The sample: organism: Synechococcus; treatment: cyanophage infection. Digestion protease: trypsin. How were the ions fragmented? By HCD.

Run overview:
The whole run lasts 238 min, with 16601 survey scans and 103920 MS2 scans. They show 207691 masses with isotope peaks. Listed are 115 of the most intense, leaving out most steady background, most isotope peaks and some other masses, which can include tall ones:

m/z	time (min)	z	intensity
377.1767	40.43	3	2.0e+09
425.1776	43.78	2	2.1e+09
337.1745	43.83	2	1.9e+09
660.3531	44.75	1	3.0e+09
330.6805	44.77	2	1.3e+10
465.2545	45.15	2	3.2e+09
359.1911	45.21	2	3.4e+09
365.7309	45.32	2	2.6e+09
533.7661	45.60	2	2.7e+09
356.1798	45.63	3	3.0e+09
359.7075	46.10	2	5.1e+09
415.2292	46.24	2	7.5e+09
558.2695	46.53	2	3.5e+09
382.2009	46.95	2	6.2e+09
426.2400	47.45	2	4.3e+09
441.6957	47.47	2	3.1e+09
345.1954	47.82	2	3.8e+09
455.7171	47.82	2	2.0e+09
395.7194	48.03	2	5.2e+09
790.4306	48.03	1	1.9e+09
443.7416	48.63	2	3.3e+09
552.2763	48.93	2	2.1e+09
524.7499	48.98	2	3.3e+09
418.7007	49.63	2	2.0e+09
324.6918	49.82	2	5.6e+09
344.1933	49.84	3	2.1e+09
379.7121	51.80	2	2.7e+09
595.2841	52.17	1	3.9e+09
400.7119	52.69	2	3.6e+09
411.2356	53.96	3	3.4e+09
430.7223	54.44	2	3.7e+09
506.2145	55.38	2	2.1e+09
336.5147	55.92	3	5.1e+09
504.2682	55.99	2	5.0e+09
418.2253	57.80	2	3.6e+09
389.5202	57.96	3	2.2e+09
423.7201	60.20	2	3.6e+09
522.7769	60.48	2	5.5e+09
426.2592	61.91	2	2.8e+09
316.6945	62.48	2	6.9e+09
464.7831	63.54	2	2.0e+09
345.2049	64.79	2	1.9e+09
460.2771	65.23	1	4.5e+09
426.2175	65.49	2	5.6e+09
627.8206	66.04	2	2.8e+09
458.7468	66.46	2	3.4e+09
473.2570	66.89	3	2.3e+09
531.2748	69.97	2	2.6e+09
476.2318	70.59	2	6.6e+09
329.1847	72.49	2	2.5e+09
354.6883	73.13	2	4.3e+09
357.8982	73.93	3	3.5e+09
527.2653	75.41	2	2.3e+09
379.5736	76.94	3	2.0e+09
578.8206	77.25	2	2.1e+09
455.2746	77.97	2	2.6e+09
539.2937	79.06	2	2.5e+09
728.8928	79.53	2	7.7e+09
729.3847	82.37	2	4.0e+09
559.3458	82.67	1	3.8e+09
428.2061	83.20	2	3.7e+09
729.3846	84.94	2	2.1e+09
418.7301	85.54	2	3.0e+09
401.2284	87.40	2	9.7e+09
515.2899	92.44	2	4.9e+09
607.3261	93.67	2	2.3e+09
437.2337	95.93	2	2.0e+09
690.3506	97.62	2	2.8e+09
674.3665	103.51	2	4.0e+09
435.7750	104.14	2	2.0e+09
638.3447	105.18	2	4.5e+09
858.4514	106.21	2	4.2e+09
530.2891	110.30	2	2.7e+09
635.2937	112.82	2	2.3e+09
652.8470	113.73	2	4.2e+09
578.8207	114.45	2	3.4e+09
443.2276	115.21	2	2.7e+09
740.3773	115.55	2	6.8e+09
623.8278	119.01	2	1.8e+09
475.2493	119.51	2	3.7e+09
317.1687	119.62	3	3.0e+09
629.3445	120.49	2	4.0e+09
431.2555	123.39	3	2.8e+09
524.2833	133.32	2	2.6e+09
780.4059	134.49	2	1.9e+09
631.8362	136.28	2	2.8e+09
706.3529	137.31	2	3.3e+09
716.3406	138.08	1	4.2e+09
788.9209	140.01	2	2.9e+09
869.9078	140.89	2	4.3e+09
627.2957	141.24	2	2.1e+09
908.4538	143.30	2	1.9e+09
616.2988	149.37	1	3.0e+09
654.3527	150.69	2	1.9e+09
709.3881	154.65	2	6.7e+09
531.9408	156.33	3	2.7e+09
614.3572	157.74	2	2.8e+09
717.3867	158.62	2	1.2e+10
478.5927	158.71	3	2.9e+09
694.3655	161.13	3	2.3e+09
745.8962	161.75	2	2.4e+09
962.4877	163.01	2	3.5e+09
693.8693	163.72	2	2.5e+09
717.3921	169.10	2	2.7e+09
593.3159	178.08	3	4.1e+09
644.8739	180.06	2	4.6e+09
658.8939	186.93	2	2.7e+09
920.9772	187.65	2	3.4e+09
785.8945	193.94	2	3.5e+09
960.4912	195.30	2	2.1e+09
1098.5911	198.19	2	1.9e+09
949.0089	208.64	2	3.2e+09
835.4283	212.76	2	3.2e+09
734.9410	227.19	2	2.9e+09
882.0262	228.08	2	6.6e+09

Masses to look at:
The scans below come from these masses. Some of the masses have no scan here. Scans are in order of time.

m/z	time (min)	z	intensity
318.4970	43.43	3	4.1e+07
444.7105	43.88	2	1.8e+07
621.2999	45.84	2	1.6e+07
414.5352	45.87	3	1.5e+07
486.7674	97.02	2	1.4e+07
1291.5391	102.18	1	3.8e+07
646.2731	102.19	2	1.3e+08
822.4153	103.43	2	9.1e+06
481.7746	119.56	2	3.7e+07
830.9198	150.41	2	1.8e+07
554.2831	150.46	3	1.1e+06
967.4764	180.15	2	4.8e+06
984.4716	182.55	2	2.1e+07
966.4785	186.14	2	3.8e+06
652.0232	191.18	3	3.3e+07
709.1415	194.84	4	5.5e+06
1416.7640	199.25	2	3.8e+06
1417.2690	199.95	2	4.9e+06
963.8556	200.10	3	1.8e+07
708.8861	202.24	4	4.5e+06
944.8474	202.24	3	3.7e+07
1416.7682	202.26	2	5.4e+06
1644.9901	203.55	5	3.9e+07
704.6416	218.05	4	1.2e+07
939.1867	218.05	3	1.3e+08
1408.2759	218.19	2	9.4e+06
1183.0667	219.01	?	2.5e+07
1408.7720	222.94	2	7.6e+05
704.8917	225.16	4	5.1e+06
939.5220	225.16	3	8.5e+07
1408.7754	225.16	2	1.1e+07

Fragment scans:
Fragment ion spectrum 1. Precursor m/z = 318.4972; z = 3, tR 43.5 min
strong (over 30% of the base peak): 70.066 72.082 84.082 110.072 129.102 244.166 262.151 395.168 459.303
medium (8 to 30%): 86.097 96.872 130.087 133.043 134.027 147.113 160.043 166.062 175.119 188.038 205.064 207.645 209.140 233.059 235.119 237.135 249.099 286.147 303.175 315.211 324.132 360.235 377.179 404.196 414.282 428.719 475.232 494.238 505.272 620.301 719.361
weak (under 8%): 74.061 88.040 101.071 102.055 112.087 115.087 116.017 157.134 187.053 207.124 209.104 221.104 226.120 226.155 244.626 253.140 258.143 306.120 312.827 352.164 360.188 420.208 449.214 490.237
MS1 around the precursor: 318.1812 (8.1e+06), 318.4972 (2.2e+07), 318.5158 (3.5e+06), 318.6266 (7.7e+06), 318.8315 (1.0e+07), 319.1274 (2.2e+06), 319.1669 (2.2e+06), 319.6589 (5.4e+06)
Peak identities:
175.119  y1 +R
262.151  y2 +S
377.179  y3 +D
505.272  y4 +K
253.140  y4++
620.301  y5 +D
719.361  y6 +V
360.188  y6++
428.719  y7++ +H
286.147  y7+++
235.119  b2 +PH
449.214  b4 +VD
244.626  y4-NH3++
420.208  y7-NH3++
207.124  a2
312.827  precursor-NH3+++
209.140  internal-HV-CO
237.135  internal-HV
352.164  internal-HVD
70.066  imm. P
72.082  imm. V
84.082  imm. K-NH3
88.040  imm. D
110.072  imm. H
112.087  imm. R-NH3
Leading candidate: PHVDKDSR (near certain)

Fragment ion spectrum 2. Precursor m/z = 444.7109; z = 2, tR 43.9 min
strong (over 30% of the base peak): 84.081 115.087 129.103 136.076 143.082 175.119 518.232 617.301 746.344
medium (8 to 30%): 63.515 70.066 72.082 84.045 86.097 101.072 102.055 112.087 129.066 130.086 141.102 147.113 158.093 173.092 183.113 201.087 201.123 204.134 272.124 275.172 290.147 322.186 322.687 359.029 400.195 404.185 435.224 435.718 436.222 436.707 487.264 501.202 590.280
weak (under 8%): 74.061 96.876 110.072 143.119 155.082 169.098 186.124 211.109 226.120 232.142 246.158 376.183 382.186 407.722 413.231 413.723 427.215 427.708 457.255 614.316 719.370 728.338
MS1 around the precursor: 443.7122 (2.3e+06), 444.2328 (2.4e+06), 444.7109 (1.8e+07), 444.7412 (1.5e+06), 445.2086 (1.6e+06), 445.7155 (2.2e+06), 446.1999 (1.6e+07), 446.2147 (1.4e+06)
Peak identities:
175.119  y1 +R
290.147  y2 +D
404.185  y3 +N
518.232  y4 +N
617.301  y5 +V
746.344  y6 +E
143.082  b2 +AA
272.124  b3 +E
158.093  y1-NH3
501.202  y4-NH3
728.338  y6-H2O
115.087  a2
173.092  internal-AE-CO
201.087  internal-AE
72.082  imm. V
84.045  imm. E-H2O
102.055  imm. E
112.087  imm. R-NH3
Leading candidate: AAEVNNDR (near certain)

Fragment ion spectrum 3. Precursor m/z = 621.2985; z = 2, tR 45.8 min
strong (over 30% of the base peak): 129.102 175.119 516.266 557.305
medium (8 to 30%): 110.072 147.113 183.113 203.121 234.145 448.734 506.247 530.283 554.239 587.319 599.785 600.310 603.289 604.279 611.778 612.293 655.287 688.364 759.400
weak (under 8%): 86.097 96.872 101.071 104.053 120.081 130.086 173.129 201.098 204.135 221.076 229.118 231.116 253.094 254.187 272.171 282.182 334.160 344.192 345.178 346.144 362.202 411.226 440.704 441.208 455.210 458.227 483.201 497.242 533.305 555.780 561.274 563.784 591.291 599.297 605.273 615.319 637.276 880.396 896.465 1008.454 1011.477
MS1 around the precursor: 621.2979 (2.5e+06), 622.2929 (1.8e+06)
Peak identities:
147.113  y1 +K
234.145  y2 +S
362.202  y3 +Q
587.319  y5 +PQ
688.364  y6 +T
759.400  y7 +A
896.465  y8 +H
448.734  y8++
1011.477  y9 +D
506.247  y9++
555.780  y10++ +V
231.116  b2 +MV
346.144  b3 +D
483.201  b4 +H
554.239  b5 +A
655.287  b6 +T
880.396  b8 +PQ
440.704  b8++
1008.454  b9 +Q
129.102  y1-H2O
130.086  y1-NH3
344.192  y3-H2O
345.178  y3-NH3
497.242  y9-H2O++
637.276  b6-H2O
203.121  a2
455.210  a4
612.293  precursor-H2O++
441.208  internal-PQQS
101.071  imm. Q
104.053  imm. M
110.072  imm. H
Leading candidate: MVDHATPQQSK (very likely)

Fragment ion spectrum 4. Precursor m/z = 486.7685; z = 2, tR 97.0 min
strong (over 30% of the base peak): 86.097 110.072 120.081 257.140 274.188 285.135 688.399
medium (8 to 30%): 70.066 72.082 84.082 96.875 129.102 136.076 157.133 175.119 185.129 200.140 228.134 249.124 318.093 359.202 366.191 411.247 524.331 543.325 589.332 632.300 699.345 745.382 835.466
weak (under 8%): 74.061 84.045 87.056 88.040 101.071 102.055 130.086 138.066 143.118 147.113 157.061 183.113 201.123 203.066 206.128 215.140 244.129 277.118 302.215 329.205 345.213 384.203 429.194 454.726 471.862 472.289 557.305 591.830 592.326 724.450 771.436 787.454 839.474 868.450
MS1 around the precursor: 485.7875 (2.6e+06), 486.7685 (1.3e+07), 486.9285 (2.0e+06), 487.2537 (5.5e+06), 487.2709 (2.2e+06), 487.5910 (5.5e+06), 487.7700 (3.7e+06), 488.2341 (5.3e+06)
Peak identities:
175.119  y1 +R
274.188  y2 +V
589.332  y5 +SLD
688.399  y6 +V
835.466  y7 +F
285.135  b2 +HF
384.203  b3 +V
699.345  b6 +SLD
366.191  b3-H2O
257.140  a2
183.113  internal-SL-H2O
201.123  internal-SL
72.082  imm. V
86.097  imm. L/I
88.040  imm. D
110.072  imm. H
120.081  imm. F
Leading candidate: HFVSLDVR (near certain)

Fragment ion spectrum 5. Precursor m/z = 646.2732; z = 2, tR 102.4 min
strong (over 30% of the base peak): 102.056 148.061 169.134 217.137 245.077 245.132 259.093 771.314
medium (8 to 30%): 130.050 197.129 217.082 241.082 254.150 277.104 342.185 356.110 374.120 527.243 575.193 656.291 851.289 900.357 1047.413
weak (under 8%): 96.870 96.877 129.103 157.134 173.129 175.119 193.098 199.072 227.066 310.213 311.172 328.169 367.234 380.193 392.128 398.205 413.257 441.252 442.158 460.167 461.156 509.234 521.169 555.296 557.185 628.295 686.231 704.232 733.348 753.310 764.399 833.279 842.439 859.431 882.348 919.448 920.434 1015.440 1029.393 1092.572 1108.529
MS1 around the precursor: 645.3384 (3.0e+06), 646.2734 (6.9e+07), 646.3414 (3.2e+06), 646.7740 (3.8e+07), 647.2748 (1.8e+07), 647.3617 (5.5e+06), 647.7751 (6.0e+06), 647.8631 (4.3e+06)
Peak identities:
148.061  y1 +E
277.104  y2 +E
392.128  y3 +D
521.169  y4 +E
851.289  y8
1047.413  y10 +PV
245.132  b2 +LM
342.185  b3 +P
441.252  b4 +V
555.296  b6 +GG
1015.440  b10
130.050  y1-H2O
259.093  y2-H2O
374.120  y3-H2O
833.279  y8-H2O
1029.393  y10-H2O
217.137  a2
413.257  a4
169.134  internal-PV-CO
197.129  internal-PV
199.072  internal-SE-H2O
217.082  internal-SE
227.066  internal-ED-H2O
245.077  internal-ED
254.150  internal-PVG
311.172  internal-PVGG
328.169  internal-MPV
398.205  internal-PVGGS
527.243  internal-PVGGSE
102.056  imm. E
Leading candidate: LMPVGGSEEDEE (near certain)

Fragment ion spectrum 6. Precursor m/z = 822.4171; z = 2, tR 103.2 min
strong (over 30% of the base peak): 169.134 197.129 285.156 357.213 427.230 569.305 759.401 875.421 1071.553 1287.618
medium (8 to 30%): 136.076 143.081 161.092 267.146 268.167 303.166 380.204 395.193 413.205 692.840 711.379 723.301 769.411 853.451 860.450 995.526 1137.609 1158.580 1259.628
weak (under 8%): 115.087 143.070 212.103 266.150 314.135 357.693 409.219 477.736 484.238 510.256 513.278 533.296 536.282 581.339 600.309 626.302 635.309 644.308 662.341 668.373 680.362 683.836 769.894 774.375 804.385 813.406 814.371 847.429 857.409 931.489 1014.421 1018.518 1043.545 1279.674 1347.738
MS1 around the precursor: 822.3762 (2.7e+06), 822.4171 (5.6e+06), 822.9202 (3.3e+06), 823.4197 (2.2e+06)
Peak identities:
161.092  y2 +AA
357.213  y4 +PV
769.411  y8
513.278  b4
600.309  b5 +S
774.375  b7 +SS
875.421  b8 +T
1071.553  b10 +PV
536.282  b10++
1158.580  b11 +S
1287.618  b12 +E
644.308  b12++
692.840  b13++ +P
143.081  y2-H2O
857.409  b8-H2O
477.736  b9-H2O++
635.309  b12-H2O++
683.836  b13-H2O++
847.429  a8
1043.545  a10
1259.628  a12
813.406  precursor-H2O++
268.167  internal-PVA
314.135  internal-SEP
413.205  internal-PVSE
510.256  internal-PVSEP
Leading candidate: RDQLSSSTPVSEPVAA (near certain)

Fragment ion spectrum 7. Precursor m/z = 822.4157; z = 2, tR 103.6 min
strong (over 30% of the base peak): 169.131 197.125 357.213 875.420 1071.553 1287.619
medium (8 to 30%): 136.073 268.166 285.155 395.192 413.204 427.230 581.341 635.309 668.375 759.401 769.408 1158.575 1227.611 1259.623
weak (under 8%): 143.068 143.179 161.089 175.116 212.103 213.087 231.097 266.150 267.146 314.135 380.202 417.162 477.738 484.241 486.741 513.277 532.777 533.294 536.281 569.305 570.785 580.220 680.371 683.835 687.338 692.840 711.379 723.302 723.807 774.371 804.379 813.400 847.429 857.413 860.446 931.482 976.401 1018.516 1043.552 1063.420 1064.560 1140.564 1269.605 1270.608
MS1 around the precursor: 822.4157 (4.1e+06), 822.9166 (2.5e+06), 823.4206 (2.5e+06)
The same precursor as scan 6 and at about the same time. Shared peaks include that scan's b10, b10++, b11, b12, b13++, y2, y4 and y8.
Peak identities:
161.089  y2 +AA
357.213  y4 +PV
769.408  y8
513.277  b4
687.338  b6 +SS
774.371  b7 +S
875.420  b8 +T
486.741  b9++ +P
1071.553  b10 +V
536.281  b10++
1158.575  b11 +S
1287.619  b12 +E
692.840  b13++ +P
857.413  b8-H2O
477.738  b9-H2O++
1140.564  b11-H2O
570.785  b11-H2O++
1269.605  b12-H2O
635.309  b12-H2O++
683.835  b13-H2O++
847.429  a8
1043.552  a10
1259.623  a12
813.400  precursor-H2O++
268.166  internal-PVA
314.135  internal-SEP
413.204  internal-PVSE
1270.608  b12-H2O M+1
Leading candidate: RDQLSSSTPVSEPVAA (near certain)

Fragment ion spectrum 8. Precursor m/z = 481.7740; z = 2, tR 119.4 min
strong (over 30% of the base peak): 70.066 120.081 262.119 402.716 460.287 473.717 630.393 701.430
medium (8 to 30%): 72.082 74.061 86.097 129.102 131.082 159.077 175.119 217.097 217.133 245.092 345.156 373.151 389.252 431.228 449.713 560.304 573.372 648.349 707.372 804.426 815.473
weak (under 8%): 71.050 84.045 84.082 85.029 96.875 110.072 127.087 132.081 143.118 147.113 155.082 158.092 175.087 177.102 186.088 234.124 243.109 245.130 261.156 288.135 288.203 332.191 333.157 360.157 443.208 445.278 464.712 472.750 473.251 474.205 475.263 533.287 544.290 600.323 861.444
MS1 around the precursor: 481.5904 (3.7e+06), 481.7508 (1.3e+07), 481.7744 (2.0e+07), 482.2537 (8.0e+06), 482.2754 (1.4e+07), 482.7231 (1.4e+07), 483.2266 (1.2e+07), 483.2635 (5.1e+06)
Peak identities:
175.119  y1 +R
288.203  y2 +L
389.252  y3 +T
460.287  y4 +A
573.372  y5 +L
630.393  y6 +G
701.430  y7 +A
815.473  y8 +N
262.119  b2 +FN
333.157  b3 +A
158.092  y1-NH3
245.092  b2-NH3
373.151  b4-NH3
234.124  a2
186.088  internal-NA
243.109  internal-NAG
74.061  imm. T
86.097  imm. L/I
120.081  imm. F
Leading candidate: FNAGLATLR (near certain)

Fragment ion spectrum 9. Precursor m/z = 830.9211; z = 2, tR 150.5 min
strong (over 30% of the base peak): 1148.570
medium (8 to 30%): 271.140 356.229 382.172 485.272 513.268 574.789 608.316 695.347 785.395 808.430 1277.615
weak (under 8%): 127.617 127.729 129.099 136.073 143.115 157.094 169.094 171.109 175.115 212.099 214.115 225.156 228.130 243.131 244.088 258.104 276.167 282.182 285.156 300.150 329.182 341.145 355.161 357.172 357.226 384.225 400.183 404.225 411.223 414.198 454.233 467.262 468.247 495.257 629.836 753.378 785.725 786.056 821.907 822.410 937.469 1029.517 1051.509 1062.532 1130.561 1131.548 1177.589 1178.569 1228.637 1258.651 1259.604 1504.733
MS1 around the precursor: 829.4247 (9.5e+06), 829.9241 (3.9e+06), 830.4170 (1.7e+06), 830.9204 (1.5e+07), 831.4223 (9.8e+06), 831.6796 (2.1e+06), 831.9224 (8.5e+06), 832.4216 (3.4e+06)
Peak identities:
276.167  y2 +TR
404.225  y3 +Q
608.316  y5 +GF
695.347  y6 +S
808.430  y7 +L
937.469  y8 +E
1051.509  y9 +N
1148.570  y10 +P
574.789  y10++
1277.615  y11 +E
1504.733  y14 +GGL
271.140  b4
384.225  b5 +L
513.268  b6 +E
1130.561  y10-H2O
1131.548  y10-NH3
1259.604  y11-H2O
495.257  b6-H2O
356.229  a5
485.272  a6
821.907  precursor-H2O++
822.410  precursor-NH3++
341.145  internal-EPN
454.233  internal-LEPN
Leading candidate: GVGGLEPNELSGFQTR (near certain)

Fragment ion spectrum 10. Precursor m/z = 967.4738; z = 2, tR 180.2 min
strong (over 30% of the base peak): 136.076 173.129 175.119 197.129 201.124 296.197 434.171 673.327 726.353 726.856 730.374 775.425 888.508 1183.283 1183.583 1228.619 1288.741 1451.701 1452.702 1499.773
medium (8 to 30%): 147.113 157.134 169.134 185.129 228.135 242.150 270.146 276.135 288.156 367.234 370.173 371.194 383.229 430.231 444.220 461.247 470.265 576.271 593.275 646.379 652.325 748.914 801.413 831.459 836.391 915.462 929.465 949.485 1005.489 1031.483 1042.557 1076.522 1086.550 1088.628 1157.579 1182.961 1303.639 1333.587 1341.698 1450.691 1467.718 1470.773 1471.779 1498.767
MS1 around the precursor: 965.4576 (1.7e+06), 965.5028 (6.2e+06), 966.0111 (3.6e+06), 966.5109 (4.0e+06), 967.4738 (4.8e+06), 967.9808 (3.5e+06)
Peak identities:
434.171  y5
1498.767  b14
370.173  y5-CH4SO
1470.773  a14
1471.779  a14 M+1
1499.773  b14 M+1
Leading candidate: GRMEELTGGLNLNLPGM[+15.9949]GG with an M+2 precursor (long shot); alternatively GRMEELTGGLNLNLP[+15.9949]GMGG with an M+2 precursor (long shot)

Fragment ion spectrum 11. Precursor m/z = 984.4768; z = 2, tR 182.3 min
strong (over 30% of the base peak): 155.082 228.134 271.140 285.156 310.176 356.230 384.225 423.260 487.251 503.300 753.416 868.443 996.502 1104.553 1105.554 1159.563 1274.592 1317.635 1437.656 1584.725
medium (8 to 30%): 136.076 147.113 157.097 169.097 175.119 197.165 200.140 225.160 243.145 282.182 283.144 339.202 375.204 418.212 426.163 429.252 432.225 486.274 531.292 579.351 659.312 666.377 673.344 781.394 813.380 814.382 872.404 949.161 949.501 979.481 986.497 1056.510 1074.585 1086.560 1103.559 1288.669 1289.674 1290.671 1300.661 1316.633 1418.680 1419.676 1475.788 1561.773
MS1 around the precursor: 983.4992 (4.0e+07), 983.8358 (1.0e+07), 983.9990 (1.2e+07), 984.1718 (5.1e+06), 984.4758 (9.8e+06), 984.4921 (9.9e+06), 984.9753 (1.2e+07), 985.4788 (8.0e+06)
Peak identities:
147.113  y1 +K
310.176  y2 +Y
423.260  y3 +L
579.351  y5 +GV
666.377  y6 +S
753.416  y7 +S
868.443  y8 +D
996.502  y9 +Q
1159.563  y10 +Y
1274.592  y11 +D
1437.656  y12 +Y
1584.725  y13 +F
157.097  b2 +GV
271.140  b4 +GG
384.225  b5 +I
531.292  b6 +F
979.481  y9-NH3
243.145  a4
356.230  a5
503.300  a6
228.134  internal-GGI
375.204  internal-GGIF
426.163  internal-FYD
136.076  imm. Y
Leading candidate: GVGGIFYDYQDSSGVLYK (near certain)

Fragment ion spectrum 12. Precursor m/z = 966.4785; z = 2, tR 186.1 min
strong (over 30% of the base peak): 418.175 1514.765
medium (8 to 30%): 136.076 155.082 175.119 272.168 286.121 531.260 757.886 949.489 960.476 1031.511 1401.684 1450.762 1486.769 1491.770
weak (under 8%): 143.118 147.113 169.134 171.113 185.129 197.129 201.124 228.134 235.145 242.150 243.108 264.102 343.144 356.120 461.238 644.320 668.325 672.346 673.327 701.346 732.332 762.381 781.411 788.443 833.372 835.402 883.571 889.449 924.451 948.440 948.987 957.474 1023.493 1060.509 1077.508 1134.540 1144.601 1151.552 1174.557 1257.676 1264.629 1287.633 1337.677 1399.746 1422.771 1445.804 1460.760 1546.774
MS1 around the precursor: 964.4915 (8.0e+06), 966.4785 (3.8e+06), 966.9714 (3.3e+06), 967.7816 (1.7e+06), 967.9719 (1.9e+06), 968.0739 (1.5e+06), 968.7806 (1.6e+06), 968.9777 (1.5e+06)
Peak identities:
264.102  y3 +MGG
418.175  y5 +PG
531.260  y6 +L
732.332  b6
833.372  b7 +T
1060.509  b10 +GGL
1174.557  b11 +N
1287.633  b12 +L
644.320  b12++
1401.684  b13 +N
701.346  b13++
1514.765  b14 +L
757.886  b14++
1337.677  b13-CH4SO
1450.762  b14-CH4SO
1486.769  a14
957.474  precursor-H2O++
143.118  internal-GL-CO
155.082  internal-PG
171.113  internal-GL
228.134  internal-LN
286.121  internal-PGM
343.144  internal-PGMG
Leading candidate: GRM[+15.9949]EELTGGLNLNLPGMGG (very likely)

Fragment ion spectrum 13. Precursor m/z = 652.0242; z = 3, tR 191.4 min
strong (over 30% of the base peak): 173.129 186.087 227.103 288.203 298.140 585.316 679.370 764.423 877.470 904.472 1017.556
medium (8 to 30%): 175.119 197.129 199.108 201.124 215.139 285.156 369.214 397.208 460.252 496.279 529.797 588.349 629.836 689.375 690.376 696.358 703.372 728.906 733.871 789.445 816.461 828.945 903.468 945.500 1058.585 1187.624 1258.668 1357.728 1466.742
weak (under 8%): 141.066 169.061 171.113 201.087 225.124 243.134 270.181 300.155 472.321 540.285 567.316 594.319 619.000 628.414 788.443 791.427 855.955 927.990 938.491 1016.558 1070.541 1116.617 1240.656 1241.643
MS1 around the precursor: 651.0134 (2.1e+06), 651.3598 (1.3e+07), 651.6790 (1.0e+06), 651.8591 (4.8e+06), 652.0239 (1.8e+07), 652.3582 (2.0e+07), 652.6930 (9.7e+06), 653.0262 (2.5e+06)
Peak identities:
175.119  y1 +R
288.203  y2 +L
460.252  y4 +GD
588.349  y5 +K
703.372  y6 +D
816.461  y7 +I
945.500  y8 +E
1058.585  y9 +L
529.797  y9++
1187.624  y10 +E
594.319  y10++
1258.668  y11 +A
629.836  y11++
1357.728  y12 +V
679.370  y12++
728.906  y13++ +V
764.423  y14++ +A
828.945  y15++ +E
877.470  y16++ +P
927.990  y17++ +T
619.000  y17+++
201.124  b2 +VT
585.316  y10-H2O++
1240.656  y11-H2O
1241.643  y11-NH3
173.129  a2
270.181  a3
171.113  internal-AV
199.108  internal-TP
201.087  internal-EA
215.139  internal-EL-CO
225.124  internal-EL-H2O
227.103  internal-PE
243.134  internal-EL
298.140  internal-PEA
300.155  internal-EAV
397.208  internal-PEAV
496.279  internal-PEAVV
567.316  internal-PEAVVA
Leading candidate: VTPEAVVAELEIDKGDLR (near certain)
Probable co-eluting peptide: ANVLDVSQLWR, 2+, precursor 650.86. Ions: b2 186.087, b3 285.156, y5 689.375, y6 788.443, y7 903.468, y8 1016.558

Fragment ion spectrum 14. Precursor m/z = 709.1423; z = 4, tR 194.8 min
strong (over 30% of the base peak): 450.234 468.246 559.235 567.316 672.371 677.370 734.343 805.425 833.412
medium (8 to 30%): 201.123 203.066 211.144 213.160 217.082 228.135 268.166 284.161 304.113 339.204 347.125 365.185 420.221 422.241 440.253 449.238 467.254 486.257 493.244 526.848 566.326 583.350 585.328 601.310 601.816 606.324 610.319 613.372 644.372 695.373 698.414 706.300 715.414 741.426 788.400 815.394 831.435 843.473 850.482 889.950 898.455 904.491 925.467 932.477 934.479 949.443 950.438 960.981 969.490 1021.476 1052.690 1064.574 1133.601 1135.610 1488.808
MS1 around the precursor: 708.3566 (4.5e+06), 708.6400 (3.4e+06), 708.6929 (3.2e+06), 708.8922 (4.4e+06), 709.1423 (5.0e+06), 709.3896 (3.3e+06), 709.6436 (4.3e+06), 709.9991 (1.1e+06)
Peak identities:
365.185  y3 +AM[+15.9949]K
493.244  y4 +Q
606.324  y5 +I
677.370  y6 +A
805.425  y7 +Q
904.491  y8 +V
1133.601  y11 +GAT
672.371  y13++ +PI
850.482  y17++
213.160  b2 +VL
610.319  b11++
695.373  b13++ +LG
1488.808  b14 +V
613.372  y6-CH4SO
741.426  y7-CH4SO
788.400  y7-NH3
601.310  b11-H2O++
268.166  internal-PIG
339.204  internal-PIGA
440.253  internal-PIGAT
601.816  b11-H2O++ M+1
Leading candidate: VLNGLKETYNSLGVPIGATVQAIQAM[+15.9949]K with an M+2 precursor (very likely)

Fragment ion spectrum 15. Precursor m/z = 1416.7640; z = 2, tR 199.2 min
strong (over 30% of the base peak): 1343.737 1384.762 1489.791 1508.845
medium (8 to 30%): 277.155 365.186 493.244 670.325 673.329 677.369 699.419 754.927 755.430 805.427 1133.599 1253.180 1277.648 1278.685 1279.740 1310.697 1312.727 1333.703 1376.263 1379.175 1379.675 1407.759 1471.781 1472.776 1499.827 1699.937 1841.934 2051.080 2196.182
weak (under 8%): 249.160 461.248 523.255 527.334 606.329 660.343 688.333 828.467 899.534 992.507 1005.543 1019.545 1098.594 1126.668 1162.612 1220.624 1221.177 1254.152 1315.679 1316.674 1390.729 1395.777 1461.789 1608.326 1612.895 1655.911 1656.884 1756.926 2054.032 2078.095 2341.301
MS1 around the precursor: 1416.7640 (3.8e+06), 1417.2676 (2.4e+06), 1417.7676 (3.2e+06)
Peak identities:
365.186  y3 +AM[+15.9949]K
493.244  y4 +Q
606.329  y5 +I
677.369  y6 +A
805.427  y7 +Q
1005.543  y9 +TV
1343.737  y13
1499.827  y15 +GV
1612.895  y16 +L
2078.095  y20
1253.180  y24++
1310.697  y25++ +N[+0.9840]
755.430  b7
1019.545  b9 +TY
1133.599  b10 +N
1220.624  b11 +S
1333.703  b12 +L
1390.729  b13 +G
1489.791  b14 +V
1699.937  b16 +PI
660.343  y6-NH3
1279.740  y13-CH4SO
1221.177  y24-CH4SO++
1278.685  y25-CH4SO++
1315.679  b12-H2O
1316.674  b12-NH3
1471.781  b14-H2O
1472.776  b14-NH3
1461.789  a14
1384.762  precursor-CH4SO++
1407.759  precursor-H2O++
Leading candidate: VLN[+0.9840]GLKETYNSLGVPIGATVQAIQAM[+15.9949]K (near certain)

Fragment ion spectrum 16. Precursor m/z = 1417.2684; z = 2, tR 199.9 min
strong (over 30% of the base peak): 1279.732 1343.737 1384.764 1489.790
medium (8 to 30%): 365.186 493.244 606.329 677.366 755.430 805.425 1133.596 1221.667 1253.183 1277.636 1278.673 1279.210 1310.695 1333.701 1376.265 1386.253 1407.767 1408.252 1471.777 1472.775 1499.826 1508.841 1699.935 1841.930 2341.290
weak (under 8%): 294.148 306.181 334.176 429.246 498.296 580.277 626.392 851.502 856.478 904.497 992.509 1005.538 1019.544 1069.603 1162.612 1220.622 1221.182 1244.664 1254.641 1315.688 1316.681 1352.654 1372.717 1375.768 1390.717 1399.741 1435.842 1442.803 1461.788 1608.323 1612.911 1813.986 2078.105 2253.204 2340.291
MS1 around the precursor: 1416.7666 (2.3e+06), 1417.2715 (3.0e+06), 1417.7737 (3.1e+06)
Peak identities:
294.148  y2 +M[+15.9949]K
365.186  y3 +A
493.244  y4 +Q
606.329  y5 +I
677.366  y6 +A
805.425  y7 +Q
904.497  y8 +V
1005.538  y9 +T
1343.737  y13
1442.803  y14 +V
1499.826  y15 +G
1612.911  y16 +L
1813.986  y18 +NS
2078.105  y20 +TY
1253.183  y24++
1310.695  y25++ +N[+0.9840]
498.296  b5
626.392  b6 +K
755.430  b7 +E
856.478  b8 +T
1019.544  b9 +Y
1133.596  b10 +N
1220.622  b11 +S
1333.701  b12 +L
1390.717  b13 +G
1489.790  b14 +V
1699.935  b16 +PI
2340.291  b23
429.246  y4-CH4SO
1069.603  y11-CH4SO
1279.732  y13-CH4SO
1221.182  y24-CH4SO++
1244.664  y24-NH3++
1315.688  b12-H2O
1316.681  b12-NH3
1372.717  b13-H2O
1471.777  b14-H2O
1472.775  b14-NH3
1461.788  a14
1384.764  precursor-CH4SO++
1407.767  precursor-H2O++
1408.252  precursor-NH3++
2341.290  b23 M+1
Leading candidate: VLN[+0.9840]GLKETYNSLGVPIGATVQAIQAM[+15.9949]K with an M+1 precursor (very likely)

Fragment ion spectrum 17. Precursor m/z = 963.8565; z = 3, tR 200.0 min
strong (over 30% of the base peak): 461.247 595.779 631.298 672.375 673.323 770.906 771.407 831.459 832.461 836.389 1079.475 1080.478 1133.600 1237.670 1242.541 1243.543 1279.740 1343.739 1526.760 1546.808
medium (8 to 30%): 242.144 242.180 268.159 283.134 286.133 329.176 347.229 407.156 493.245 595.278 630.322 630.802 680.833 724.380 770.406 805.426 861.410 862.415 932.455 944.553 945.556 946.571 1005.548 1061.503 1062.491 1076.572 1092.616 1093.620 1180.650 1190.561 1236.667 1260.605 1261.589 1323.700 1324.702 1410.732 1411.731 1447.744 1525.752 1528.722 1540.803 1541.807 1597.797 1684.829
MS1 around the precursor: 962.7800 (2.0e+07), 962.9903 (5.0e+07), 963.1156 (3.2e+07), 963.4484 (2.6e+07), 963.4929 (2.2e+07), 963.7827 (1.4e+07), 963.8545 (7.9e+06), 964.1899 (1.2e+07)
Peak identities:
493.245  y4
805.426  y7 +QAI
1005.548  y9 +TV
1133.600  y11 +GA
1343.739  y13 +PI
672.375  y13++
1076.572  b9
1447.744  b13
724.380  b13++
1546.808  b14 +V
1279.740  y13-CH4SO
1260.605  b11-NH3
630.322  b11-H2O++
630.802  b11-NH3++
631.298  b11-NH3++ M+1
Leading candidate: VLNGLK[+58.0055]ETYNSLGVPIGATVQAIQAM[+15.9949]K (long shot)

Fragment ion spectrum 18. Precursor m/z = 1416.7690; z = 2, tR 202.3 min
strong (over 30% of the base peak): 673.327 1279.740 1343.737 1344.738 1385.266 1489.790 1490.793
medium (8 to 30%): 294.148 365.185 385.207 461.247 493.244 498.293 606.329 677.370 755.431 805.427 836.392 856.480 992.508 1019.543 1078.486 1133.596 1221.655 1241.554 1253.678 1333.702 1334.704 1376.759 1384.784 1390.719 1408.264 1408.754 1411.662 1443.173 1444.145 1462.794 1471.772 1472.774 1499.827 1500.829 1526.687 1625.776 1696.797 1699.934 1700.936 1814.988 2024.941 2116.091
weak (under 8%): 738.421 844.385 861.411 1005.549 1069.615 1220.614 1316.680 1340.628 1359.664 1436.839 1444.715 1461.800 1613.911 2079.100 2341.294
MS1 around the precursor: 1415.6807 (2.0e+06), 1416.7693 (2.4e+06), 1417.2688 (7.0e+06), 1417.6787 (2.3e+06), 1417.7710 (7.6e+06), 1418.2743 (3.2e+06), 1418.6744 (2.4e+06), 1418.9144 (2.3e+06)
Same precursor as scan 15, but 3 min later. The peaks in common include that scan's y3, y4, y5, y6, y7, y9, y13 and y15.
Peak identities:
294.148  y2 +M[+15.9949]K
365.185  y3 +A
493.244  y4 +Q
606.329  y5 +I
677.370  y6 +A
805.427  y7 +Q
1005.549  y9 +TV
1343.737  y13
1499.827  y15 +GV
385.207  b4
498.293  b5 +L
755.431  b7 +KE
856.480  b8 +T
1019.543  b9 +Y
1133.596  b10 +N
1220.614  b11 +S
1333.702  b12 +L
1390.719  b13 +G
1489.790  b14 +V
1699.934  b16 +PI
1279.740  y13-CH4SO
1316.680  b12-NH3
1471.772  b14-H2O
1472.774  b14-NH3
1334.704  b26-H2O++
1461.800  a14
1408.264  precursor-NH3++
1344.738  y13 M+1
1462.794  a14 M+1
1490.793  b14 M+1
1500.829  y15 M+1
1700.936  b16 M+1
Leading candidate: VLN[+0.9840]GLKETYNSLGVPIGATVQAIQAM[+15.9949]K (very likely)

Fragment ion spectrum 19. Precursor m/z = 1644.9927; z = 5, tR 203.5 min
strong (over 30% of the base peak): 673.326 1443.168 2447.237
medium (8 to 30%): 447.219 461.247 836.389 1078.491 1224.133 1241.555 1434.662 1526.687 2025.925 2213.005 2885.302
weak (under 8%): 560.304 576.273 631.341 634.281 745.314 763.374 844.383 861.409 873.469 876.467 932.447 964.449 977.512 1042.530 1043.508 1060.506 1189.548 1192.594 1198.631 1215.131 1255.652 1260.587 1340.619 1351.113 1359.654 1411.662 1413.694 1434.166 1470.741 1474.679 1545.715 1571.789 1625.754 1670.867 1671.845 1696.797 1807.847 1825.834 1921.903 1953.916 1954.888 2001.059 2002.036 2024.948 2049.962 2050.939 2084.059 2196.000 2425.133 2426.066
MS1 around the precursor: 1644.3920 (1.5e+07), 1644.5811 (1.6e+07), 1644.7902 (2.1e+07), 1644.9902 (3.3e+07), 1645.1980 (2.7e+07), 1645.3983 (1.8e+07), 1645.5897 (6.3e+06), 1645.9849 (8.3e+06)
Peak identities: no assignments
Leading candidate: no confident match

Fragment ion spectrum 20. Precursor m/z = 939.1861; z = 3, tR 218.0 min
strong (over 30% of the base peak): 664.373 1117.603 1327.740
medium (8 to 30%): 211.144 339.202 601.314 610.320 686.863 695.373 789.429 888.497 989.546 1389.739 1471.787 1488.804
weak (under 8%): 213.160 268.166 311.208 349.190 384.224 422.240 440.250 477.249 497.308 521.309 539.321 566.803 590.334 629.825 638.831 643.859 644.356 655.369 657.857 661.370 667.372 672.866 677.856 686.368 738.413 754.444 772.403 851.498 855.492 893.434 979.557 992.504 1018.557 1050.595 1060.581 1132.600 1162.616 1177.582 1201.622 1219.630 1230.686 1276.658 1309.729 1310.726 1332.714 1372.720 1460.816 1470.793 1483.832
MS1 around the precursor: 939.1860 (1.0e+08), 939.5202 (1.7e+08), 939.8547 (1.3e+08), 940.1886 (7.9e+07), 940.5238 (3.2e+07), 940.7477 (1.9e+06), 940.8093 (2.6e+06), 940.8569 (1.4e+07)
Peak identities:
349.190  y3 +AMK
477.249  y4 +Q
590.334  y5 +I
661.370  y6 +A
789.429  y7 +Q
888.497  y8 +V
989.546  y9 +T
1060.581  y10 +A
1117.603  y11 +G
1230.686  y12 +I
1327.740  y13 +P
664.373  y13++
1483.832  y15 +GV
213.160  b2 +VL
384.224  b4 +NG
497.308  b5 +L
754.444  b7 +KE
855.492  b8 +T
1018.557  b9 +Y
1132.600  b10 +N
566.803  b10++
1219.630  b11 +S
610.320  b11++
1332.714  b12 +L
1389.739  b13 +G
695.373  b13++
1488.804  b14 +V
772.403  y7-NH3
1309.729  y13-H2O
655.369  y13-H2O++
1201.622  b11-H2O
601.314  b11-H2O++
657.857  b12-H2O++
1372.720  b13-NH3
686.368  b13-H2O++
686.863  b13-NH3++
1470.793  b14-H2O
1471.787  b14-NH3
1460.816  a14
211.144  internal-PI
268.166  internal-PIG
339.202  internal-PIGA
440.250  internal-PIGAT
539.321  internal-PIGATV
1310.726  y13-H2O M+1
Leading candidate: VLNGLKETYNSLGVPIGATVQAIQAMK (near certain)

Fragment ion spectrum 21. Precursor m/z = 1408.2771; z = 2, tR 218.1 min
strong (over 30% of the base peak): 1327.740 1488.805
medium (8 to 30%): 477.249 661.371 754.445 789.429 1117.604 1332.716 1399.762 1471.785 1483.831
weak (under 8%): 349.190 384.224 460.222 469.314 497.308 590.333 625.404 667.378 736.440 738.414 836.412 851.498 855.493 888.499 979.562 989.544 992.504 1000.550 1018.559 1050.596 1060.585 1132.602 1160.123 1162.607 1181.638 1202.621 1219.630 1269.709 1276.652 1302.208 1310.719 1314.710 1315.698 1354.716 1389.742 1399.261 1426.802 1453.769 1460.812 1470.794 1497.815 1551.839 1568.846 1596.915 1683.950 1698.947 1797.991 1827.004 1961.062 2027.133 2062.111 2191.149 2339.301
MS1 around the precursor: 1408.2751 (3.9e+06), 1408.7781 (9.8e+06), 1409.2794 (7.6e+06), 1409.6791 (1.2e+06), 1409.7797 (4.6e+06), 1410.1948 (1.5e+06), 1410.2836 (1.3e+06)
The same neutral mass as scan 20, at another charge and at about the same time. Recurring here: that scan's y6, y7, y8, y9, y10, y11, y13 and y15.
Peak identities:
349.190  y3 +AMK
477.249  y4 +Q
590.333  y5 +I
661.371  y6 +A
789.429  y7 +Q
888.499  y8 +V
989.544  y9 +T
1060.585  y10 +A
1117.604  y11 +G
1327.740  y13 +PI
1426.802  y14 +V
1483.831  y15 +G
1596.915  y16 +L
1683.950  y17 +S
1797.991  y18 +N
1961.062  y19 +Y
2062.111  y20 +T
2191.149  y21 +E
1160.123  y22++ +K
1302.208  y25++ +NGL
384.224  b4
497.308  b5 +L
625.404  b6 +K
754.445  b7 +E
855.493  b8 +T
1018.559  b9 +Y
1132.602  b10 +N
1219.630  b11 +S
1332.716  b12 +L
1389.742  b13 +G
1488.805  b14 +V
1698.947  b16 +PI
1827.004  b18 +GA
2027.133  b20 +TV
2339.301  b23 +QAI
1269.709  b25++ +QA
460.222  y4-NH3
1310.719  y13-NH3
736.440  b7-H2O
1000.550  b9-H2O
1314.710  b12-H2O
1315.698  b12-NH3
1470.794  b14-H2O
1471.785  b14-NH3
1568.846  b15-NH3
469.314  a5
1460.812  a14
1399.261  precursor-H2O++
1399.762  precursor-NH3++
Leading candidate: VLNGLKETYNSLGVPIGATVQAIQAMK (near certain)

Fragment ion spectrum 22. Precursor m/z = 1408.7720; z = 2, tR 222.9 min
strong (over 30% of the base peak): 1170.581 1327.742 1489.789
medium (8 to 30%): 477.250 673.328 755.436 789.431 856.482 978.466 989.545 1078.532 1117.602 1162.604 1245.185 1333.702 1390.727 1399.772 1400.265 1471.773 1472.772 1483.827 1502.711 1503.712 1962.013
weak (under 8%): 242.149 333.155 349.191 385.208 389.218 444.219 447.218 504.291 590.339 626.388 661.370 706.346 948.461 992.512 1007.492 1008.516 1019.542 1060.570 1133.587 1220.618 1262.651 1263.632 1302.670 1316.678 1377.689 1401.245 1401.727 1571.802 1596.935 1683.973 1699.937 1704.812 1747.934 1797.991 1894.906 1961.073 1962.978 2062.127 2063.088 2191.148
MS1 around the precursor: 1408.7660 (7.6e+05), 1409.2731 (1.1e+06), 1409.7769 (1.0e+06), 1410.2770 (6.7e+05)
Relative to scan 21, this peptide measures about 0.99 Da heavier. Recurring here: that scan's y11, y13, y15, y16, y18, y19, y20 and y21. Moved by the same mass: that scan's b4 to 385.208, b6 to 626.388, b7 to 755.436, b8 to 856.482, b9 to 1019.542.
Peak identities:
349.191  y3 +AMK
477.250  y4 +Q
590.339  y5 +I
661.370  y6 +A
789.431  y7 +Q
989.545  y9 +TV
1060.570  y10 +A
1117.602  y11 +G
1327.742  y13 +PI
1483.827  y15 +GV
1596.935  y16 +L
1797.991  y18 +NS
1961.073  y19 +Y
2062.127  y20 +T
2191.148  y21 +E
1245.185  y24++ +GLK
385.208  b4
626.388  b6 +LK
755.436  b7 +E
856.482  b8 +T
1019.542  b9 +Y
1133.587  b10 +N
1220.618  b11 +S
1333.702  b12 +L
1390.727  b13 +G
1489.789  b14 +V
1699.937  b16 +PI
1316.678  b12-NH3
1471.773  b14-H2O
1472.772  b14-NH3
1399.772  precursor-H2O++
1400.265  precursor-NH3++
242.149  internal-IQ
Leading candidate: VLN[+0.9840]GLKETYNSLGVPIGATVQAIQAMK (very likely)

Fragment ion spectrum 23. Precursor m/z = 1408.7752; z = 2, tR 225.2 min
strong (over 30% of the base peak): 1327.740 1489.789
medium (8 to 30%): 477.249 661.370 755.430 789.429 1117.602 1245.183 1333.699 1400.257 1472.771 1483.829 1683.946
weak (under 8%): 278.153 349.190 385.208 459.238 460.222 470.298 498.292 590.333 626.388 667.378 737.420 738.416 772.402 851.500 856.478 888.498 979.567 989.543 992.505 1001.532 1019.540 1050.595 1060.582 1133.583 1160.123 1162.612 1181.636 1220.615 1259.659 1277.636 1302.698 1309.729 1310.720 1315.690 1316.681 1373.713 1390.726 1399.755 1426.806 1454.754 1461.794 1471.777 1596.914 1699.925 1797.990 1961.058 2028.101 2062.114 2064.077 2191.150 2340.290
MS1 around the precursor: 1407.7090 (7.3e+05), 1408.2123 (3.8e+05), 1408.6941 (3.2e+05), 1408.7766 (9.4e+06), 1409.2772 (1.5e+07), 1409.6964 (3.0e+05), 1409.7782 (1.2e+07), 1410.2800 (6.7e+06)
The same precursor as scan 22, but 2 min later. Shared peaks include scan 22's y13, y15, y16, y18, y19, y20, y21 and y24++.
Peak identities:
278.153  y2 +MK
349.190  y3 +A
477.249  y4 +Q
590.333  y5 +I
661.370  y6 +A
789.429  y7 +Q
888.498  y8 +V
989.543  y9 +T
1060.582  y10 +A
1117.602  y11 +G
1327.740  y13 +PI
1426.806  y14 +V
1483.829  y15 +G
1596.914  y16 +L
1683.946  y17 +S
1797.990  y18 +N
1961.058  y19 +Y
2062.114  y20 +T
2191.150  y21 +E
1160.123  y22++ +K
1245.183  y24++ +GL
1302.698  y25++ +N[+0.9840]
385.208  b4
498.292  b5 +L
626.388  b6 +K
755.430  b7 +E
856.478  b8 +T
1019.540  b9 +Y
1133.583  b10 +N
1220.615  b11 +S
1333.699  b12 +L
1390.726  b13 +G
1489.789  b14 +V
1699.925  b16 +PI
2028.101  b20
2340.290  b23 +QAI
459.238  y4-H2O
460.222  y4-NH3
772.402  y7-NH3
1309.729  y13-H2O
1310.720  y13-NH3
737.420  b7-H2O
1001.532  b9-H2O
1315.690  b12-H2O
1316.681  b12-NH3
1471.777  b14-H2O
1472.771  b14-NH3
470.298  a5
1461.794  a14
1399.755  precursor-H2O++
1400.257  precursor-NH3++
Leading candidate: VLN[+0.9840]GLKETYNSLGVPIGATVQAIQAMK (near certain)

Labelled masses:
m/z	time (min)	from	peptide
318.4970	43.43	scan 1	PHVDKDSR
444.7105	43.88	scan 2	AAEVNNDR
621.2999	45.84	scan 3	MVDHATPQQSK
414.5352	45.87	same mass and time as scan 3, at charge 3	MVDHATPQQSK
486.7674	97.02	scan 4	HFVSLDVR
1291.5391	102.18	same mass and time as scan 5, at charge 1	LMPVGGSEEDEE
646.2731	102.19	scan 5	LMPVGGSEEDEE
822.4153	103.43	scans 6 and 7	RDQLSSSTPVSEPVAA
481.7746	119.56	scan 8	FNAGLATLR
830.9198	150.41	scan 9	GVGGLEPNELSGFQTR
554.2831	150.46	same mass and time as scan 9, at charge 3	GVGGLEPNELSGFQTR
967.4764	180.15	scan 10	GRMEELTGGLNLNLPGM[+15.9949]GG with an M+2 precursor (only a guess)
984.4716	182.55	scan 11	GVGGIFYDYQDSSGVLYK
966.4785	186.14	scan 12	GRM[+15.9949]EELTGGLNLNLPGMGG
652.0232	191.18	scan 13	VTPEAVVAELEIDKGDLR
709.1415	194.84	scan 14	VLNGLKETYNSLGVPIGATVQAIQAM[+15.9949]K with an M+2 precursor
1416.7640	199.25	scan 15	VLN[+0.9840]GLKETYNSLGVPIGATVQAIQAM[+15.9949]K
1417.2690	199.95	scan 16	VLN[+0.9840]GLKETYNSLGVPIGATVQAIQAM[+15.9949]K with an M+1 precursor
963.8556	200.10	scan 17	VLNGLK[+58.0055]ETYNSLGVPIGATVQAIQAM[+15.9949]K (only a guess)
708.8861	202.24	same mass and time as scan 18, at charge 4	VLN[+0.9840]GLKETYNSLGVPIGATVQAIQAM[+15.9949]K
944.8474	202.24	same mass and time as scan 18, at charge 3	VLN[+0.9840]GLKETYNSLGVPIGATVQAIQAM[+15.9949]K
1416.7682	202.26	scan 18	VLN[+0.9840]GLKETYNSLGVPIGATVQAIQAM[+15.9949]K
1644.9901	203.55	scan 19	unknown
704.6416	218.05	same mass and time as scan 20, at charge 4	VLNGLKETYNSLGVPIGATVQAIQAMK
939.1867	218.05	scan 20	VLNGLKETYNSLGVPIGATVQAIQAMK
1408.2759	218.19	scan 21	VLNGLKETYNSLGVPIGATVQAIQAMK
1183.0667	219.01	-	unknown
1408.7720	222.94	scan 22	VLN[+0.9840]GLKETYNSLGVPIGATVQAIQAMK
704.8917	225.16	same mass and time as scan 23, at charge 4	VLN[+0.9840]GLKETYNSLGVPIGATVQAIQAMK
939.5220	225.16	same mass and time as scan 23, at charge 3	VLN[+0.9840]GLKETYNSLGVPIGATVQAIQAMK
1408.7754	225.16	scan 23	VLN[+0.9840]GLKETYNSLGVPIGATVQAIQAMK